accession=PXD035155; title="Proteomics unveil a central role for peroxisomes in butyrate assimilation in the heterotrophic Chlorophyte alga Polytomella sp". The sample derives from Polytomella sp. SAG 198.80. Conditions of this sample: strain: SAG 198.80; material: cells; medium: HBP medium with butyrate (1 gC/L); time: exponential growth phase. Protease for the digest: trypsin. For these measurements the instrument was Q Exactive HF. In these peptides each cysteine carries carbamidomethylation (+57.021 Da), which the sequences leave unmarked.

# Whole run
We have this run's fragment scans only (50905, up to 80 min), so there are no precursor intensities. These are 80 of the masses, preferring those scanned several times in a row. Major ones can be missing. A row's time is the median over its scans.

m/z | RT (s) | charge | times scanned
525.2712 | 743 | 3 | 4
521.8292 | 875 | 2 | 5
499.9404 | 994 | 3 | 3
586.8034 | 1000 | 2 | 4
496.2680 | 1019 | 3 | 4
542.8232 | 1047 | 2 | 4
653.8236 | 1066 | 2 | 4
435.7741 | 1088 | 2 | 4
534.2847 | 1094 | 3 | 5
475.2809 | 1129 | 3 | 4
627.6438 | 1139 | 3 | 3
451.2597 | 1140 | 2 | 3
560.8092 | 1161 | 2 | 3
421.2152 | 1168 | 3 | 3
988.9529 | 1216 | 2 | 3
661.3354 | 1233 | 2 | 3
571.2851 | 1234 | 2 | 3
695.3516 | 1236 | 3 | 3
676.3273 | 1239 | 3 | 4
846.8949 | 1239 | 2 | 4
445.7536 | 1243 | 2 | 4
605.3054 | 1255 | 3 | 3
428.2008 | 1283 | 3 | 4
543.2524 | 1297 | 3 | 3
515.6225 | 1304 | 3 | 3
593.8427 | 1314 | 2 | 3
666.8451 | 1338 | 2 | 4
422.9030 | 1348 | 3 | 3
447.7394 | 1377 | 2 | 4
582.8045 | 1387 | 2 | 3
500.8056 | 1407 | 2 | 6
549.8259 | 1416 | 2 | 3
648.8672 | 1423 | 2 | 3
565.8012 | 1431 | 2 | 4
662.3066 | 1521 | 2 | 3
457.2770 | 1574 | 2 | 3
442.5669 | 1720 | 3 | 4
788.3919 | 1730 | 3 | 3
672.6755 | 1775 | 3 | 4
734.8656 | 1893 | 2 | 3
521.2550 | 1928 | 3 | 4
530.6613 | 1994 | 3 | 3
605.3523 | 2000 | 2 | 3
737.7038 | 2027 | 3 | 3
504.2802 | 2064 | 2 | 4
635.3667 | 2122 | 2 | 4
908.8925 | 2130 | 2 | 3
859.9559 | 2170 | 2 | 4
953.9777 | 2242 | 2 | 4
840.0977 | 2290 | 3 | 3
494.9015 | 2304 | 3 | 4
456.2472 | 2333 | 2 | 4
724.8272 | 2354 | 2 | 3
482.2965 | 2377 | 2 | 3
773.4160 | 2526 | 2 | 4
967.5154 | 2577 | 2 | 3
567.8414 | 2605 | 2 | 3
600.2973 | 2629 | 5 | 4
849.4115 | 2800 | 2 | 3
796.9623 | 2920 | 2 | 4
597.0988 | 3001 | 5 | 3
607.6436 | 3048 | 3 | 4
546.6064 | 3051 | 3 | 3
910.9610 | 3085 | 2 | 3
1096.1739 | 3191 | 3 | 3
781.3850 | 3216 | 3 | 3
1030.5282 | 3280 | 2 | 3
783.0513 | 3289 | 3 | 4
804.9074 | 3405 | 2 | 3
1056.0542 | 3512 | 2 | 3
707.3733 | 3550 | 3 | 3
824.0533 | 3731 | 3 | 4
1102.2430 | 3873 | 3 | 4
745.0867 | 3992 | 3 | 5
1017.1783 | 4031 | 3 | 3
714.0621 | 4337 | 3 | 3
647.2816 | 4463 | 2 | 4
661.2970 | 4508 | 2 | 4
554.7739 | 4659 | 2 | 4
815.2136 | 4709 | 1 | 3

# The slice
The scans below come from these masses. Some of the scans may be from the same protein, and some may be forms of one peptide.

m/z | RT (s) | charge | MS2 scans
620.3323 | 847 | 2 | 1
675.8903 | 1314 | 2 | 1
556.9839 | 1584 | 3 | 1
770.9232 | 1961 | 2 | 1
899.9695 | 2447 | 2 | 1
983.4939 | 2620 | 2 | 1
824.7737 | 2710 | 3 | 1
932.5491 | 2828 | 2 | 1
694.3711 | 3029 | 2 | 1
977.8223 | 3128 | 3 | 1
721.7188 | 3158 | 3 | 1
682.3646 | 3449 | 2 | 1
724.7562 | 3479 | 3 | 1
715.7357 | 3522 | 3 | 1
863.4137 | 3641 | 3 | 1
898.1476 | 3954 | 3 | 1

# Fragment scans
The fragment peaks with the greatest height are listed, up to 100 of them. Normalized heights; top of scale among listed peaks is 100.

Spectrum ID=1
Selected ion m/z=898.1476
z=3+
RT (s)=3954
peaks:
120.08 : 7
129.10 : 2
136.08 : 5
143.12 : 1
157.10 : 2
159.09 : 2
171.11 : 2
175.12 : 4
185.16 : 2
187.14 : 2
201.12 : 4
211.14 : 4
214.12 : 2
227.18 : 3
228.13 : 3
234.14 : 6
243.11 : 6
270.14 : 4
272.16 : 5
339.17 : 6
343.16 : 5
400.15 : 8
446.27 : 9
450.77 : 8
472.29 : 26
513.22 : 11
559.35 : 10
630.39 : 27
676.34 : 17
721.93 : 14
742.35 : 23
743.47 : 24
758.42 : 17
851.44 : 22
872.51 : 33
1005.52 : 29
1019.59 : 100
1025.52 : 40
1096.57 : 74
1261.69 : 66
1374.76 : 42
Assignments:
- 175.12: y1 +R
- 446.27: y4 +SLA
- 559.35: y5 +L
- 630.39: y6 +A
- 743.47: y7 +L
- 872.51: y8 +E
- 1019.59: y9 +F
- 1261.69: y11 +NQ
- 1374.76: y12 +L
- 228.13: b2 +IN
- 343.16: b3 +D
- 513.22: b5-H2O
- 143.12: internal IG-CO
- 171.11: internal IG
- 201.12: internal LS
- 214.12: internal VN
- 227.18: internal II
- 243.11: internal NQ
- 272.16: internal ALS
- 120.08: imm(F)
- 136.08: imm(Y)
Proposed peptides:
#1 INDSTIIGYVNQLNQFELALSLAR (90%)

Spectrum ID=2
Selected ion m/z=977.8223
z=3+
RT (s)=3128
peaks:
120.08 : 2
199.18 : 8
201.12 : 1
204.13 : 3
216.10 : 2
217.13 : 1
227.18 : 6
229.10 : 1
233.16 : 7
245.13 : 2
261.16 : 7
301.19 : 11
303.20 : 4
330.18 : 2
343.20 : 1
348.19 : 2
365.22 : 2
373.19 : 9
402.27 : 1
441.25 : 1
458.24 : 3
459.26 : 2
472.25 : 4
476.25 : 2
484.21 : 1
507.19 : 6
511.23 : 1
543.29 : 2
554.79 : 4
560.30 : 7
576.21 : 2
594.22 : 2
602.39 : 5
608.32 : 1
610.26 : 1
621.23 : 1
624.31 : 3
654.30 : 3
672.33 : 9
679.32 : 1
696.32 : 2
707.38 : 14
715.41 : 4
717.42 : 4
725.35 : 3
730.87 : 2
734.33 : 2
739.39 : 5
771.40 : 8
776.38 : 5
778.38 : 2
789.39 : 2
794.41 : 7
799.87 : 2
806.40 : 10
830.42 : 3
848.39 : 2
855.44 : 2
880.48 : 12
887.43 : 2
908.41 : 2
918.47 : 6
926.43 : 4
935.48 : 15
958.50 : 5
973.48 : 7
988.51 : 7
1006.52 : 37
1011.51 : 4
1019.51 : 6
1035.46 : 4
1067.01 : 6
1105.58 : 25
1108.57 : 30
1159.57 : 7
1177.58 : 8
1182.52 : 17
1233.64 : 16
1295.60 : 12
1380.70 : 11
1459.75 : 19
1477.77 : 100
Assignments:
- 204.13: y2 +GK
- 303.20: y3 +V
- 402.27: y4 +V
- 602.39: y6 +SL
- 717.42: y7 +D
- 880.48: y8 +Y
- 1011.51: y9 +M
- 1108.57: y10 +P
- 554.79: y10++
- 227.18: b2 +II
- 855.44: b15++
- 199.18: a2
- 120.08: imm(F)
Proposed peptides:
#1 IIIDTNNNPEHFLTSNPMYDSLVVGK (90%)

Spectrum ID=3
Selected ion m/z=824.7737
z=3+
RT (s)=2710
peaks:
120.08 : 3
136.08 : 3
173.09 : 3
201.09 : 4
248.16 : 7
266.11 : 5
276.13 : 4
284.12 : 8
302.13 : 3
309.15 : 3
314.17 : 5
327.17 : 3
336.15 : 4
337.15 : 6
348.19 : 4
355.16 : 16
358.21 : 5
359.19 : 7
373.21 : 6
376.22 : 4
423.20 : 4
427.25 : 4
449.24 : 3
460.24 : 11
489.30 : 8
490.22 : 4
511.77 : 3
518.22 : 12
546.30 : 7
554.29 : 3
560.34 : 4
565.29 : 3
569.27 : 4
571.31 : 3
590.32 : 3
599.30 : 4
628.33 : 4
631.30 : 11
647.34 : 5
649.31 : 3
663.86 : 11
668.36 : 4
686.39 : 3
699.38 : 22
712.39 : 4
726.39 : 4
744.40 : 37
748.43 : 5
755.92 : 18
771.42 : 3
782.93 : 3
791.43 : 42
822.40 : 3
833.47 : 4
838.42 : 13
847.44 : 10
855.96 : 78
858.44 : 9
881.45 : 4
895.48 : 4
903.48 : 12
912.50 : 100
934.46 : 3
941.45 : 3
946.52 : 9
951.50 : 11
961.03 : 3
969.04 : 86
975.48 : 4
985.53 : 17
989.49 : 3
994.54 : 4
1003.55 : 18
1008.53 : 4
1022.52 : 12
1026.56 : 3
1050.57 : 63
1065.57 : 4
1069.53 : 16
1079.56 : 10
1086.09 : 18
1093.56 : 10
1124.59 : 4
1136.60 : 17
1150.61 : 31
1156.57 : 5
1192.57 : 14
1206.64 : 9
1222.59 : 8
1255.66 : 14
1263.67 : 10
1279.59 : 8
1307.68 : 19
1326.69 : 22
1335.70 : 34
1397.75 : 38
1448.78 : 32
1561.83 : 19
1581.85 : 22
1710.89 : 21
Assignments:
- 248.16: y2 +TK
- 376.22: y3 +Q
- 489.30: y4 +L
- 560.34: y5 +A
- 985.53: y9
- 571.31: y10++ +R
- 1255.66: y11 +N
- 628.33: y11++
- 1326.69: y12 +A
- 663.86: y12++
- 1397.75: y13 +A
- 699.38: y13++
- 755.92: y14++ +L
- 1581.85: y15 +A
- 791.43: y15++
- 1710.89: y16 +E
- 855.96: y16++
- 912.50: y17++ +L
- 969.04: y18++ +L
- 1050.57: y19++ +Y
- 1086.09: y20++ +A
- 1136.60: y21++ +T
- 201.09: b2 +EA
- 302.13: b3 +T
- 649.31: b6 +AYL
- 744.40: b14++
- 358.21: y3-H2O
- 359.19: y3-NH3
- 1124.59: y10-NH3
- 782.93: y15-NH3++
- 847.44: y16-NH3++
- 903.48: y17-H2O++
- 284.12: b3-H2O
- 355.16: b4-H2O
- 518.22: b5-H2O
- 631.30: b6-H2O
- 173.09: a2
- 314.17: internal LEA
- 336.15: internal TAY
- 348.19: internal AYL
- 427.25: internal LLEA
- 449.24: internal TAYL
- 136.08: imm(Y)
Proposed peptides:
#1 EATAYLLEALAANRPEQAALQTK (99%)

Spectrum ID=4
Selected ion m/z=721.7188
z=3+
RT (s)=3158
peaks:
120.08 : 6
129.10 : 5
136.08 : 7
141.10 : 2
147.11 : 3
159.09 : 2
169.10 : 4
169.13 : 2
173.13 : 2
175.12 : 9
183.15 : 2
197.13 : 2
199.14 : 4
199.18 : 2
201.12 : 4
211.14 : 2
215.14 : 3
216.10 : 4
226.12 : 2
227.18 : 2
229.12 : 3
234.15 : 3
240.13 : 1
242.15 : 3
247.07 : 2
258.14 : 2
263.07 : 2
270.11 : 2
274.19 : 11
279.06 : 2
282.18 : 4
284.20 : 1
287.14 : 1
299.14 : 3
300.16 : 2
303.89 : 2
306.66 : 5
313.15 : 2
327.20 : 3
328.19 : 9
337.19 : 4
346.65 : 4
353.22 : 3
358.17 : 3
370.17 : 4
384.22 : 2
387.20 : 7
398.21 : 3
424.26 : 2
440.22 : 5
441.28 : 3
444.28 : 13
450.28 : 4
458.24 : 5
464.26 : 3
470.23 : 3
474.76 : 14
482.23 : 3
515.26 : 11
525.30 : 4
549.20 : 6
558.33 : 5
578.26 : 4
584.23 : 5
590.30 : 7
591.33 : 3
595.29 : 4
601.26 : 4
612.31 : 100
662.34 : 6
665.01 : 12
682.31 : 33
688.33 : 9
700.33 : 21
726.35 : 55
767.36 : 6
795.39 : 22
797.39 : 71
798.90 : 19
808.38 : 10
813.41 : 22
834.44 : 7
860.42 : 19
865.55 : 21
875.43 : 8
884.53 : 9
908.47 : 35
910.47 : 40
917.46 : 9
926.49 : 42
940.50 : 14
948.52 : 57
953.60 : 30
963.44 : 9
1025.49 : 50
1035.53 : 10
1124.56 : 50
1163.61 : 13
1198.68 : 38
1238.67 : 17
Assignments:
- 175.12: y1 +R
- 387.20: y3 +PD
- 458.24: y4 +A
- 515.26: y5 +G
- 612.31: y6 +P
- 306.66: y6++
- 726.35: y7 +N
- 797.39: y8 +A
- 910.47: y9 +L
- 1124.56: y11 +VD
- 601.26: b6
- 700.33: b7 +V
- 813.41: b8 +L
- 926.49: b9 +I
- 370.17: y3-NH3
- 595.29: y6-NH3
- 270.11: b3-H2O
- 584.23: b6-NH3
- 682.31: b7-H2O
- 795.39: b8-H2O
- 141.10: internal AP-CO
- 169.10: internal AP
- 199.18: internal LI-CO
- 201.12: internal DL-CO
- 226.12: internal PGA
- 227.18: internal LI
- 229.12: internal DL
- 300.16: internal DLA
- 327.20: internal NVL
- 328.19: internal IVD
- 358.17: internal TGAQ
Proposed peptides:
#1 ETGAQNVLIIVDLANPGAPDR (99%)

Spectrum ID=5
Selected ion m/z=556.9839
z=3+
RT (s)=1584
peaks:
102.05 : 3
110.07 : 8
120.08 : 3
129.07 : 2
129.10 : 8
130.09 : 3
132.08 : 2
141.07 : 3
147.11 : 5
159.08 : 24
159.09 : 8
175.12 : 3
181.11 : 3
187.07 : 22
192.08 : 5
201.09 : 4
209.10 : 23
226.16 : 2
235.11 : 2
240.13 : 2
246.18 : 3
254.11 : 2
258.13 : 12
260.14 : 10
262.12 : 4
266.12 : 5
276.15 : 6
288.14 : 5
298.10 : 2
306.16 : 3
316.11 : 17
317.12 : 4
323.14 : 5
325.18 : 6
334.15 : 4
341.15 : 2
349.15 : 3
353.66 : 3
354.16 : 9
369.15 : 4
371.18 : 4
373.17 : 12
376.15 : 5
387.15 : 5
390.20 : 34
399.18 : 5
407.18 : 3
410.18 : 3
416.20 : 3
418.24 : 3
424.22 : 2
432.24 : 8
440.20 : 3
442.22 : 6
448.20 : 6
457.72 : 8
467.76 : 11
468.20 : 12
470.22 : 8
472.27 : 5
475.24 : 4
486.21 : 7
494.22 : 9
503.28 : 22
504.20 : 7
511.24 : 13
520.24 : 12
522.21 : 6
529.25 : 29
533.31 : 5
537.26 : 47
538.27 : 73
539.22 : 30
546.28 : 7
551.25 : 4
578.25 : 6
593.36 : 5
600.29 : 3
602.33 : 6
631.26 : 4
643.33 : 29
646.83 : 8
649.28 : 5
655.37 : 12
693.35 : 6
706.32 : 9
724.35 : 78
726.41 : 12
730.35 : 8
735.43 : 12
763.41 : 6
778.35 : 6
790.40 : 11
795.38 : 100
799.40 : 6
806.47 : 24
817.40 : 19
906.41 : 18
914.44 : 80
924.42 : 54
Assignments:
- 147.11: y1 +K
- 246.18: y2 +V
- 593.36: y5 +FSL
- 735.43: y7 +AA
- 806.47: y8 +A
- 472.27: y9++ +H
- 655.37: b6
- 726.41: b7 +A
- 432.24: b8++ +H
- 467.76: b9++ +A
- 503.28: b10++ +A
- 129.10: y1-H2O
- 130.09: y1-NH3
- 646.83: b13-H2O++
- 110.07: imm(H)
- 120.08: imm(F)
Proposed peptides:
#1 KGQILDAHAAAFSLVK (90%)

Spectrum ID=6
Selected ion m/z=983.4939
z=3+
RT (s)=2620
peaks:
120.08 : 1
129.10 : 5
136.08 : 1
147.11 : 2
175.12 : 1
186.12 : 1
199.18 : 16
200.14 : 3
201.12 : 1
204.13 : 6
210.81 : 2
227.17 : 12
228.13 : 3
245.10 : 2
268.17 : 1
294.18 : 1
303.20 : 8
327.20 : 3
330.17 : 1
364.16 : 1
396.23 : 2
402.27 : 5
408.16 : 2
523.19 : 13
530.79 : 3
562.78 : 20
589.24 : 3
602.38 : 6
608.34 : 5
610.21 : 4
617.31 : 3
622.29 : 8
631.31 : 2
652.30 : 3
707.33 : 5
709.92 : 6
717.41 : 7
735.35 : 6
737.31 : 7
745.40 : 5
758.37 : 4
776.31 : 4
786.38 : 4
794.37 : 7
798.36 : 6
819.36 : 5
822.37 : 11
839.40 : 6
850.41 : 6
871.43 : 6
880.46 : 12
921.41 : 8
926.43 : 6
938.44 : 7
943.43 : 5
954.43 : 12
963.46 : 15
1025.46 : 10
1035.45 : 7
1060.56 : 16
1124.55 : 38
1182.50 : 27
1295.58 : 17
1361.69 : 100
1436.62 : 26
Assignments:
- 147.11: y1 +K
- 204.13: y2 +G
- 303.20: y3 +V
- 402.27: y4 +V
- 602.38: y6 +SL
- 717.41: y7 +D
- 562.78: y10++ +PM(ox)Y
- 227.17: b2 +II
- 1124.55: b10
- 631.31: b11++ +H
- 129.10: y1-H2O
- 186.12: y2-H2O
- 530.79: y10-CH4SO++
- 199.18: a2
- 330.17: internal IDT
- 364.16: internal PEH
- 408.16: internal PM(ox)Y
- 523.19: internal PM(ox)YD
- 610.21: internal PM(ox)YDS
- 120.08: imm(F)
- 136.08: imm(Y)
Proposed peptides:
#1 IIIDTNNNPEHFLTSNPM(ox)YDSLVVGK picked at isotope +1 (75%)
#2 IIIDTNNNPEHFLTSN(deam)PM(ox)YDSLVVGK (10%)

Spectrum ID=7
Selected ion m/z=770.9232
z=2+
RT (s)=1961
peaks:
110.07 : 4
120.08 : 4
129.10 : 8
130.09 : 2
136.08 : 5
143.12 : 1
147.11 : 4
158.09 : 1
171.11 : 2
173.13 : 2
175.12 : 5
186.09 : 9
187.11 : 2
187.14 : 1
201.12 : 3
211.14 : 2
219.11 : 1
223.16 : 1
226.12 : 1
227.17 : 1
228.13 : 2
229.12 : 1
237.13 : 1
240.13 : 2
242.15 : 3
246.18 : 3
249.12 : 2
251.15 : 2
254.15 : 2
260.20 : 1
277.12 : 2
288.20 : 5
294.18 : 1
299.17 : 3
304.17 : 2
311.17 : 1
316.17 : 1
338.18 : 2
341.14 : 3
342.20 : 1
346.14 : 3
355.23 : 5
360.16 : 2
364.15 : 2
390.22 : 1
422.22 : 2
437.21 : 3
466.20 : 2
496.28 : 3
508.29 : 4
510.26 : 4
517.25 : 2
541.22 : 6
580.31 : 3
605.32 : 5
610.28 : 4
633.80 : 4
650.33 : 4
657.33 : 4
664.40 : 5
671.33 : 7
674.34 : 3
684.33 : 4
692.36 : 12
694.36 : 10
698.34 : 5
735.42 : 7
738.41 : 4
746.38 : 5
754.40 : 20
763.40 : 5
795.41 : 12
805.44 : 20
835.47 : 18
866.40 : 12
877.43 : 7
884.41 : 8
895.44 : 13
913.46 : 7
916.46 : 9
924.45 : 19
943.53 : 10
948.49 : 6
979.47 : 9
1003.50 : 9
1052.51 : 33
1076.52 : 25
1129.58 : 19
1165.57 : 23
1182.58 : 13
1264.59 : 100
Assignments:
- 147.11: y1 +K
- 246.18: y2 +V
- 664.40: y6
- 943.53: y9 +HAA
- 1129.58: y11 +DA
- 186.09: b2 +GQ
- 299.17: b3 +I
- 948.49: b10
- 1182.58: b12 +FS
- 129.10: y1-H2O
- 130.09: y1-NH3
- 510.26: b5-NH3
- 580.31: b6-H2O
- 1165.57: b12-NH3
- 158.09: a2
- 110.07: imm(H)
- 120.08: imm(F)
Proposed peptides:
#1 GQILDAHAAAFSLVK (99%)

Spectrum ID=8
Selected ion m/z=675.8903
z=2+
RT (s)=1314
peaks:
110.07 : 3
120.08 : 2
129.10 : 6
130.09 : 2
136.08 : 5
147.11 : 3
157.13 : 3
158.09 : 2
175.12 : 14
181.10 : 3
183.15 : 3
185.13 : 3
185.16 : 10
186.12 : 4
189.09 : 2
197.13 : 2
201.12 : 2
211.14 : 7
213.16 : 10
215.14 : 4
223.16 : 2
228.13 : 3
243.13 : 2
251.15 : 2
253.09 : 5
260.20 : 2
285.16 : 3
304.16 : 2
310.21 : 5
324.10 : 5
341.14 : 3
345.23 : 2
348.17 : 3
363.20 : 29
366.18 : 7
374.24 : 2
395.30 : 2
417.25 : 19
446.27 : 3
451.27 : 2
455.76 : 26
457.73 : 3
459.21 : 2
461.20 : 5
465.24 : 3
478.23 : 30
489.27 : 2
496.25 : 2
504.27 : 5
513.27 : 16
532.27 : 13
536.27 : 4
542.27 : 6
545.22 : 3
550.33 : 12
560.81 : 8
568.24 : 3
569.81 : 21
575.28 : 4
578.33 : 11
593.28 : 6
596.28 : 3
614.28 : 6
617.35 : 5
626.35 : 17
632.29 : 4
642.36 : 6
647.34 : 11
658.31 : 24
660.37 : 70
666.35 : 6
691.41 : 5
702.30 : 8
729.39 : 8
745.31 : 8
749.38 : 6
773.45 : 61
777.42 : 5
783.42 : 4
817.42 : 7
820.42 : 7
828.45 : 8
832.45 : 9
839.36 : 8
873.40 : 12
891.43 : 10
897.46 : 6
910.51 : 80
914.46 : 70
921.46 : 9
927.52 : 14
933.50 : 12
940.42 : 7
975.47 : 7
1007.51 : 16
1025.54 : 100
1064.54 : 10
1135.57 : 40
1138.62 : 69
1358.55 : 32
Assignments:
- 175.12: y1 +R
- 304.16: y2 +E
- 417.25: y3 +L
- 532.27: y4 +D
- 660.37: y5 +K
- 773.45: y6 +I
- 910.51: y7 +H
- 455.76: y7++
- 1025.54: y8 +D
- 513.27: y8++
- 1138.62: y9 +I
- 569.81: y9++
- 626.35: y10++ +L
- 213.16: b2 +VL
- 578.33: b5 +IDH
- 691.41: b6 +I
- 158.09: y1-NH3
- 642.36: y5-H2O
- 504.27: y8-H2O++
- 560.81: y9-H2O++
- 617.35: y10-H2O++
- 185.16: a2
- 550.33: a5
- 215.14: internal LE-CO
- 223.16: internal HI-CO
- 243.13: internal LE
- 251.15: internal HI
- 253.09: internal DH
- 366.18: internal IDH
- 110.07: imm(H)
Proposed peptides:
#1 VLIDHIKDLER (99%)

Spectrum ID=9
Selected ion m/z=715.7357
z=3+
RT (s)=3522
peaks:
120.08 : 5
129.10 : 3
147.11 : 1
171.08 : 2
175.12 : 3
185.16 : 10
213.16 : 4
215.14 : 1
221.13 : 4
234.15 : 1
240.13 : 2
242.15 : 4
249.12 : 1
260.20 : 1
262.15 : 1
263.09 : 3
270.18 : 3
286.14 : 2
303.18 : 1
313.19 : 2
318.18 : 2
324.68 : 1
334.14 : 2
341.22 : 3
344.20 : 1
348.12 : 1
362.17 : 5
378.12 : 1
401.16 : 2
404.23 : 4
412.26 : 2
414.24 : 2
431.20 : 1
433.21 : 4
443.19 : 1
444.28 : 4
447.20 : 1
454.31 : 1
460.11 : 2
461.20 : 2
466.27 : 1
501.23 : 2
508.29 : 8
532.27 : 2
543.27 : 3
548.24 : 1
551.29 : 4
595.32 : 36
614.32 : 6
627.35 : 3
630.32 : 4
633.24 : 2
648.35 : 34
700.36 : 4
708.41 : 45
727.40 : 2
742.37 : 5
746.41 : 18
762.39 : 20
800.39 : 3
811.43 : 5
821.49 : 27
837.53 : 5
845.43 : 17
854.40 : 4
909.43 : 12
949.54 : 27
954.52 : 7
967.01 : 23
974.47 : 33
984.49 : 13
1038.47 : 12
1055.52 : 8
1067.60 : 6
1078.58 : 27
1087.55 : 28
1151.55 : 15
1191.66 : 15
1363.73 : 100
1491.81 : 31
Assignments:
- 175.12: y1 +R
- 262.15: y2 +S
- 508.29: y4 +FV
- 595.32: y5 +S
- 708.41: y6 +L
- 821.49: y7 +L
- 949.54: y8 +Q
- 1078.58: y9 +E
- 1191.66: y10 +I
- 1363.73: y12 +GD
- 1491.81: y13 +K
- 746.41: y13++
- 967.01: y18++
- 213.16: b2 +VI
- 270.18: b3 +G
- 341.22: b4 +A
- 454.31: b5 +L
- 954.52: b10
- 1067.60: b11 +I
- 344.20: y3-NH3
- 466.27: y8-H2O++
- 185.16: a2
- 242.15: internal QL
- 313.19: internal GALA
- 414.24: internal KGDI
- 120.08: imm(F)
Proposed peptides:
#1 VIGALAEKGDIEQLLSFVSR (99%)
Probable second peptide in the scan: VFDAVDMTLLEM(ox)NPFTQR (3+), giving y2 303.18, b3 362.17, y3 404.23, b4 433.21, y4 551.29, y5 648.35, y6 762.39, y7 909.43, y8 1038.47, y9 1151.55

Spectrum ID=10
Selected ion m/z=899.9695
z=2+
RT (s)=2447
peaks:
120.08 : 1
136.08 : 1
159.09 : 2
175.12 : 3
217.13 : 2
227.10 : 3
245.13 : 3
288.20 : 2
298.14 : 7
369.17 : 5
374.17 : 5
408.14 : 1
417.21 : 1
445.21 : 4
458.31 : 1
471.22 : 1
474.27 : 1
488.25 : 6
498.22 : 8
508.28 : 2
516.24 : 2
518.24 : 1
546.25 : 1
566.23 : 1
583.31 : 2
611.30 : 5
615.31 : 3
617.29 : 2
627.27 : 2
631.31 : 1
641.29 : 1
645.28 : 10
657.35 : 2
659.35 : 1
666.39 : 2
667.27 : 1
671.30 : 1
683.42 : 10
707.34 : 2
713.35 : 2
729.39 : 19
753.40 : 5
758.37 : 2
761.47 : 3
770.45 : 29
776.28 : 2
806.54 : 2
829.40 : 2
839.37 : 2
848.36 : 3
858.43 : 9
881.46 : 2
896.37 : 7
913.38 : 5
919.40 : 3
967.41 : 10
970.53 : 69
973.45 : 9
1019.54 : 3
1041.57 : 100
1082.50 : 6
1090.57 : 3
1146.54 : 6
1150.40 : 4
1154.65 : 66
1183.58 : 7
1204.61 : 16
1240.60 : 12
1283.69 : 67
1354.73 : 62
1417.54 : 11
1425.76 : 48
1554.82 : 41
Assignments:
- 175.12: y1 +R
- 288.20: y2 +L
- 458.31: y4 +GI
- 683.42: y6 +PQ
- 770.45: y7 +S
- 970.53: y9 +AE
- 1041.57: y10 +A
- 1154.65: y11 +L
- 1283.69: y12 +E
- 1354.73: y13 +A
- 1425.76: y14 +A
- 1554.82: y15 +E
- 245.13: b2 +FP
- 374.17: b3 +E
- 445.21: b4 +A
- 516.24: b5 +A
- 645.28: b6 +E
- 758.37: b7 +L
- 829.40: b8 +A
- 666.39: y6-NH3
- 627.27: b6-H2O
- 217.13: a2
- 417.21: a4
- 488.25: a5
- 617.29: a6
- 227.10: internal PE
- 298.14: internal PEA
- 369.17: internal PEAA
- 498.22: internal PEAAE
- 611.30: internal PEAAEL
- 120.08: imm(F)
Proposed peptides:
#1 FPEAAELAAESPQGILR (99%)

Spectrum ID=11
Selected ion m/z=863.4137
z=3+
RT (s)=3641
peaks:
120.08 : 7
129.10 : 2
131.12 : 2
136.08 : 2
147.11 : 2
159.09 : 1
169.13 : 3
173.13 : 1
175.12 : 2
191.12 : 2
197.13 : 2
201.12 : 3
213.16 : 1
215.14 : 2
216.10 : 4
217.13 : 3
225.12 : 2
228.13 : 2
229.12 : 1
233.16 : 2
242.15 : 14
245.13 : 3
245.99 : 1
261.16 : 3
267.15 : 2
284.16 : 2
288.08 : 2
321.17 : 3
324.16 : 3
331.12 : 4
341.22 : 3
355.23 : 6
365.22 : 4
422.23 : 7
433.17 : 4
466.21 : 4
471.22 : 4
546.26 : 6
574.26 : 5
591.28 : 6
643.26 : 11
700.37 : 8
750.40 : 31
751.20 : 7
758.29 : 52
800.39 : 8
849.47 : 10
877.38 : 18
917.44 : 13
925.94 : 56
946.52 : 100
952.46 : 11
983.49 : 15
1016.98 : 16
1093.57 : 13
Assignments:
- 147.11: y1 +K
- 321.17: y3 +SS
- 422.23: y4 +T
- 750.40: y7 +SLQ
- 849.47: y8 +V
- 946.52: y9 +P
- 925.94: y17++
- 216.10: b2 +NT
- 331.12: b3 +D
- 591.28: b5 +LF
- 129.10: y1-H2O
- 574.26: b5-NH3
- 169.13: internal PV-CO
- 173.13: internal SL-CO
- 197.13: internal PV
- 201.12: internal SL
- 217.13: internal FP-CO
- 229.12: internal DL
- 233.16: internal LF-CO
- 242.15: internal LQ
- 245.13: internal FP
- 261.16: internal LF
- 284.16: internal PVS
- 288.08: internal GDD
- 324.16: internal PPE
- 120.08: imm(F)
Proposed peptides:
#1 NTDLFFPPEFGDDFPVSLQTSSK (99%)

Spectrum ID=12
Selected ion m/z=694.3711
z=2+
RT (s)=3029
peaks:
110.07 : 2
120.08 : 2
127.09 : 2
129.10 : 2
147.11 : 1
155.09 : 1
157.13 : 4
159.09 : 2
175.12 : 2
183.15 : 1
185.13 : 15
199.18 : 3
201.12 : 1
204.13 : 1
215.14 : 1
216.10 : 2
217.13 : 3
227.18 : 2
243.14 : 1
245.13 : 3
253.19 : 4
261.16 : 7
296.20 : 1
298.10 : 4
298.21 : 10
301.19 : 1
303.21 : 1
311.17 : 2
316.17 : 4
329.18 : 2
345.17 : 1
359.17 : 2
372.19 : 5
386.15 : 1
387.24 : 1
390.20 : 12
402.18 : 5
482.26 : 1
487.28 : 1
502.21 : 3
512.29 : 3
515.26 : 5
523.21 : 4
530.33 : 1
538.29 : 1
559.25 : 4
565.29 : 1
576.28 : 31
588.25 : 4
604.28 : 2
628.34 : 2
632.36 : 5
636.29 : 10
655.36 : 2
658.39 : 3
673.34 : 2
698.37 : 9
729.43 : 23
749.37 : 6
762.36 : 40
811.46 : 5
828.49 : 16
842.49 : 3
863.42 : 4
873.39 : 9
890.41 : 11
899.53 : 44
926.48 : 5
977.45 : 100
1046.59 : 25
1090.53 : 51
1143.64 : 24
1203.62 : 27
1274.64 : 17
Assignments:
- 147.11: y1 +K
- 204.13: y2 +G
- 261.16: y3 +G
- 390.20: y4 +E
- 576.28: y5 +W
- 762.36: y6 +W
- 890.41: y7 +Q
- 977.45: y8 +S
- 1090.53: y9 +L
- 1203.62: y10 +L
- 185.13: b2 +IA
- 298.21: b3 +L
- 129.10: y1-H2O
- 372.19: y4-H2O
- 559.25: y5-NH3
- 873.39: y7-NH3
- 157.13: a2
- 199.18: internal LL-CO
- 201.12: internal LS
- 216.10: internal SQ
- 227.18: internal LL
- 311.17: internal LSQ-H2O
- 329.18: internal LSQ
- 402.18: internal SQW
- 502.21: internal WWE
- 515.26: internal LSQW
- 159.09: imm(W)
Proposed peptides:
#1 IALLSQWWEGGK (99%)

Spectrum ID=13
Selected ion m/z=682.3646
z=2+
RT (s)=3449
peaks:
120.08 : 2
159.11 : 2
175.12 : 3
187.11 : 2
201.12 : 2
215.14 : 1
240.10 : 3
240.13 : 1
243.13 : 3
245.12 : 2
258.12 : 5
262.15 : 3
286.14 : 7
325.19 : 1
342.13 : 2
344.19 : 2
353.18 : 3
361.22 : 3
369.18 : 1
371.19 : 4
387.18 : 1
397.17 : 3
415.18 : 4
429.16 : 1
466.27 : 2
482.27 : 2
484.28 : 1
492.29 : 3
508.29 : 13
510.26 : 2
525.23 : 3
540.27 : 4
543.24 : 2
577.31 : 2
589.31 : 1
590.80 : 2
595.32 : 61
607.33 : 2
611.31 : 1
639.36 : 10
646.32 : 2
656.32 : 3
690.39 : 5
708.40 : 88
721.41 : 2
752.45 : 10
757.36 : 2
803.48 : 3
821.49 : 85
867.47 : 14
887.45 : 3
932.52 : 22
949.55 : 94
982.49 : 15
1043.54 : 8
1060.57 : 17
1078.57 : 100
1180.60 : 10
Against scan 9, this peptide measures about 781.47 Da lighter. Shared peaks include scan 9's y1, y2, y4, y5, y6, y7 and y8.
Assignments:
- 175.12: y1 +R
- 262.15: y2 +S
- 361.22: y3 +V
- 508.29: y4 +F
- 595.32: y5 +S
- 708.40: y6 +L
- 821.49: y7 +L
- 949.55: y8 +Q
- 286.14: b3 +GDI
- 415.18: b4 +E
- 543.24: b5 +Q
- 656.32: b6 +L
- 245.12: y2-NH3
- 344.19: y3-NH3
- 577.31: y5-H2O
- 690.39: y6-H2O
- 803.48: y7-H2O
- 932.52: y8-NH3
- 466.27: y8-H2O++
- 1060.57: y9-H2O
- 397.17: b4-H2O
- 525.23: b5-H2O
- 387.18: a4
- 159.11: internal VS-CO
- 187.11: internal VS
- 201.12: internal LS
- 215.14: internal IE-CO
- 243.13: internal IE
- 353.18: internal IEQ-H2O
- 371.19: internal IEQ
- 484.28: internal IEQL
- 120.08: imm(F)
Proposed peptides:
#1 GDIEQLLSFVSR (99%)

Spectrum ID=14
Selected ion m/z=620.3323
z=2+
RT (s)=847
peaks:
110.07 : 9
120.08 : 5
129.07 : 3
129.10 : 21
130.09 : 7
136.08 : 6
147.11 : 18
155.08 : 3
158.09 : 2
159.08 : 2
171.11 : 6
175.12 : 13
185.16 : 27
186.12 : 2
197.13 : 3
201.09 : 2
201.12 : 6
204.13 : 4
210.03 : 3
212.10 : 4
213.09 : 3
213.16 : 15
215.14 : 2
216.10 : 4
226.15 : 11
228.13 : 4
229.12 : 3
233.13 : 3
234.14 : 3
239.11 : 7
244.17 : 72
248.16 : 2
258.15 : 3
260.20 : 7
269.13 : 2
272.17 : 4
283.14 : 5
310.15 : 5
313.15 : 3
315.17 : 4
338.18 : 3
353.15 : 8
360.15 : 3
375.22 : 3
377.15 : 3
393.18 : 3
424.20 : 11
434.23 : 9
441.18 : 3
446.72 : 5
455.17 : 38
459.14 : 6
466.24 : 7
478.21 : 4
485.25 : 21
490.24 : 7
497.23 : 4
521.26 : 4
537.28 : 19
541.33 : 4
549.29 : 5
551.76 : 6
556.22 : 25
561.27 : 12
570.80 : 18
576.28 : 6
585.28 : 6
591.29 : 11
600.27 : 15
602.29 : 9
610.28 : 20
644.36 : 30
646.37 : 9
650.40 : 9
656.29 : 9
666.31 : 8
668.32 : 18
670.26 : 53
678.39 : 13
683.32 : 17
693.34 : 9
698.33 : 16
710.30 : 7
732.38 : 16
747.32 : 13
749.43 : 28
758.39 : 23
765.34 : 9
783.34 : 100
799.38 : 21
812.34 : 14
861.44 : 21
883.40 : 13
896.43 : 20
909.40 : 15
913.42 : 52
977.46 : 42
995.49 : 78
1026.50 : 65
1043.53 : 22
Assignments:
- 147.11: y1 +K
- 244.17: y2 +P
- 490.24: y4 +MD
- 561.27: y5 +A
- 698.33: y6 +H
- 799.38: y7 +T
- 913.42: y8 +N
- 1026.50: y9 +I
- 213.16: b2 +VI
- 541.33: b5 +INT
- 678.39: b6 +H
- 749.43: b7 +A
- 375.22: b7++
- 995.49: b9 +MD
- 129.10: y1-H2O
- 130.09: y1-NH3
- 226.15: y2-H2O
- 185.16: a2
- 310.15: internal THA
- 424.20: internal NTHA
- 455.17: internal HAMD
- 466.24: internal INTH
- 110.07: imm(H)
Proposed peptides:
#1 VIINTHAMDPK picked at isotope +1 (99%)

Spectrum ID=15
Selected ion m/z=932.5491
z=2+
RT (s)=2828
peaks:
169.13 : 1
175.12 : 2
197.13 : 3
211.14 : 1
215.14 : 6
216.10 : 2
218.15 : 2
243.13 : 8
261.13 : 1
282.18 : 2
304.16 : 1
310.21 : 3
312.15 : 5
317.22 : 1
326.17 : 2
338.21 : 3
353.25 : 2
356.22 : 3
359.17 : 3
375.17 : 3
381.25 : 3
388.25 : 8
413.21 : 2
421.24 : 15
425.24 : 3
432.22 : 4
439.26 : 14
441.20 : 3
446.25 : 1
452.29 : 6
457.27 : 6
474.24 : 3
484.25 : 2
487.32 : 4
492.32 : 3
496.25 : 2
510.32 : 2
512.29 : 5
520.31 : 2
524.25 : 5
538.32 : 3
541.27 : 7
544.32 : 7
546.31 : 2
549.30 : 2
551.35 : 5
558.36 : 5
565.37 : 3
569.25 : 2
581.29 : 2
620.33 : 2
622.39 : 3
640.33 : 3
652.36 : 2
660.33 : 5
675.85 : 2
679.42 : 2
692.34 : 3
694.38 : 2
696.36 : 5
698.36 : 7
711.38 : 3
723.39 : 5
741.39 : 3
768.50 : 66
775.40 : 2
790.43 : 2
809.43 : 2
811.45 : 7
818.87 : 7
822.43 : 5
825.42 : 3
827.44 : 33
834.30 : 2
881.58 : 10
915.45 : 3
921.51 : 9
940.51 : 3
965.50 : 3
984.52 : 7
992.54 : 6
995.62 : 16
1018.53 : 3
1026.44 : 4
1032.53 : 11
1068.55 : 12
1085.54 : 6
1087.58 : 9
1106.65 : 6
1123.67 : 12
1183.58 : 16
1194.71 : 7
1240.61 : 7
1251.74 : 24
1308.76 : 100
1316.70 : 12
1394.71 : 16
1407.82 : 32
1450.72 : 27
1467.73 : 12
Assignments:
- 218.15: y2 +AK
- 317.22: y3 +V
- 388.25: y4 +A
- 487.32: y5 +V
- 558.36: y6 +A
- 768.50: y8 +PL
- 881.58: y9 +L
- 995.62: y10 +N
- 1123.67: y11 +Q
- 1194.71: y12 +A
- 1251.74: y13 +G
- 1308.76: y14 +G
- 1407.82: y15 +V
- 243.13: b2 +EL
- 356.22: b3 +L
- 457.27: b4 +T
- 1106.65: y11-NH3
- 338.21: b3-H2O
- 439.26: b4-H2O
- 538.32: b5-H2O
- 652.36: b7-H2O
- 723.39: b8-H2O
- 965.50: b10-H2O
- 215.14: a2
- 211.14: internal LP
- 282.18: internal PLA
- 381.25: internal PLAV
- 452.29: internal PLAVA
- 551.35: internal PLAVAV
Proposed peptides:
#1 ELLTVGGAQNLPLAVAVAK (99%)

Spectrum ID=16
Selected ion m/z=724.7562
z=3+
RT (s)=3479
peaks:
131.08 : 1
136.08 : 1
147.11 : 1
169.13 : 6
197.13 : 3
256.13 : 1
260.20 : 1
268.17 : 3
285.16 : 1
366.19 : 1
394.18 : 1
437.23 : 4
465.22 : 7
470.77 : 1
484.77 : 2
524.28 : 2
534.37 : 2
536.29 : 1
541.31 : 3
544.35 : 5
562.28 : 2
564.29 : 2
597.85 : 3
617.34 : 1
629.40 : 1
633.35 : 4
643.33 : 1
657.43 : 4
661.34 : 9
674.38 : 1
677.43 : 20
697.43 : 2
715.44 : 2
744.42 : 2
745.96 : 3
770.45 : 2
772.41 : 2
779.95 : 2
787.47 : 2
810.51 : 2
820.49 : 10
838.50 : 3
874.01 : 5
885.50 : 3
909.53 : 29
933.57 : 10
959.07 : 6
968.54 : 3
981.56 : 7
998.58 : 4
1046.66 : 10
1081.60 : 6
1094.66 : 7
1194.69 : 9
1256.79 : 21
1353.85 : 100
Assignments:
- 147.11: y1 +K
- 260.20: y2 +I
- 544.35: y5 +GNL
- 657.43: y6 +L
- 820.49: y7 +Y
- 933.57: y8 +L
- 1046.66: y9 +L
- 1256.79: y11 +PI
- 1353.85: y12 +P
- 677.43: y12++
- 745.96: y13++ +H
- 838.50: y15++ +GQ
- 874.01: y16++ +A
- 909.53: y17++ +A
- 959.07: y18++ +V
- 256.13: b3 +SAP
- 131.08: a2
- 169.13: internal PV-CO
- 197.13: internal PV
- 268.17: internal APV
- 285.16: internal LGN
- 394.18: internal AGQH
- 524.28: internal PVAAGQ
- 534.37: internal PPILL
- 697.43: internal PPILLY
- 136.08: imm(Y)
Proposed peptides:
#1 SAPVAAGQHPPILLYLGNLIK (99%)

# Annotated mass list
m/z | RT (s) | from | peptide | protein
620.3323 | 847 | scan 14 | VIINTHAMDPK picked at isotope +1 | Clathrin heavy chain (A0A7S0V4E8)
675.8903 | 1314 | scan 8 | VLIDHIKDLER | Clathrin heavy chain (A0A7S0V4E8)
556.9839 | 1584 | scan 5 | KGQILDAHAAAFSLVK | Clathrin heavy chain (A0A7S0V4E8)
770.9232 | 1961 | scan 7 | GQILDAHAAAFSLVK | Clathrin heavy chain (A0A7S0V4E8)
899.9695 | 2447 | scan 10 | FPEAAELAAESPQGILR | Clathrin heavy chain (A0A7S0V4E8)
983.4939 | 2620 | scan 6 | IIIDTNNNPEHFLTSNPM(ox)YDSLVVGK picked at isotope +1 (uncertain) | Clathrin heavy chain (A0A7S0V4E8)
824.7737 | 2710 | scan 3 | EATAYLLEALAANRPEQAALQTK | Clathrin heavy chain (A0A7S0V4E8)
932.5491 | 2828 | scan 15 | ELLTVGGAQNLPLAVAVAK | Clathrin heavy chain (A0A7S0V4E8)
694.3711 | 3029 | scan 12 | IALLSQWWEGGK | Clathrin heavy chain (A0A7S0V4E8)
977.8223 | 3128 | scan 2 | IIIDTNNNPEHFLTSNPMYDSLVVGK | Clathrin heavy chain (A0A7S0V4E8)
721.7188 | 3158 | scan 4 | ETGAQNVLIIVDLANPGAPDR | Clathrin heavy chain (A0A7S0V4E8)
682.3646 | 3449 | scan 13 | GDIEQLLSFVSR | Clathrin heavy chain (A0A7S0V4E8)
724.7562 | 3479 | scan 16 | SAPVAAGQHPPILLYLGNLIK | Clathrin heavy chain (A0A7S0V4E8)
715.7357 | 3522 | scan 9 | VIGALAEKGDIEQLLSFVSR | Clathrin heavy chain (A0A7S0V4E8)
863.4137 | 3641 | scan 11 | NTDLFFPPEFGDDFPVSLQTSSK | Clathrin heavy chain (A0A7S0V4E8)
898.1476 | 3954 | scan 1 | INDSTIIGYVNQLNQFELALSLAR | Clathrin heavy chain (A0A7S0V4E8)

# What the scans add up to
- Scans 1, 2, 3, 4, 5, 6, 7, 8, 9, 10, 11, 12, 13, 14, 15 and 16: 15 peptides of Clathrin heavy chain (PPAR00522_LOCUS12783, A0A7S0V4E8, Polytomella parva). These scans cover residues 41-61, 198-213, 253-275, 335-358, 382-398, 408-428, 450-461, 494-513, 567-589, 645-655, 675-693, 888-913 and 1090-1100 of its 1679 residues.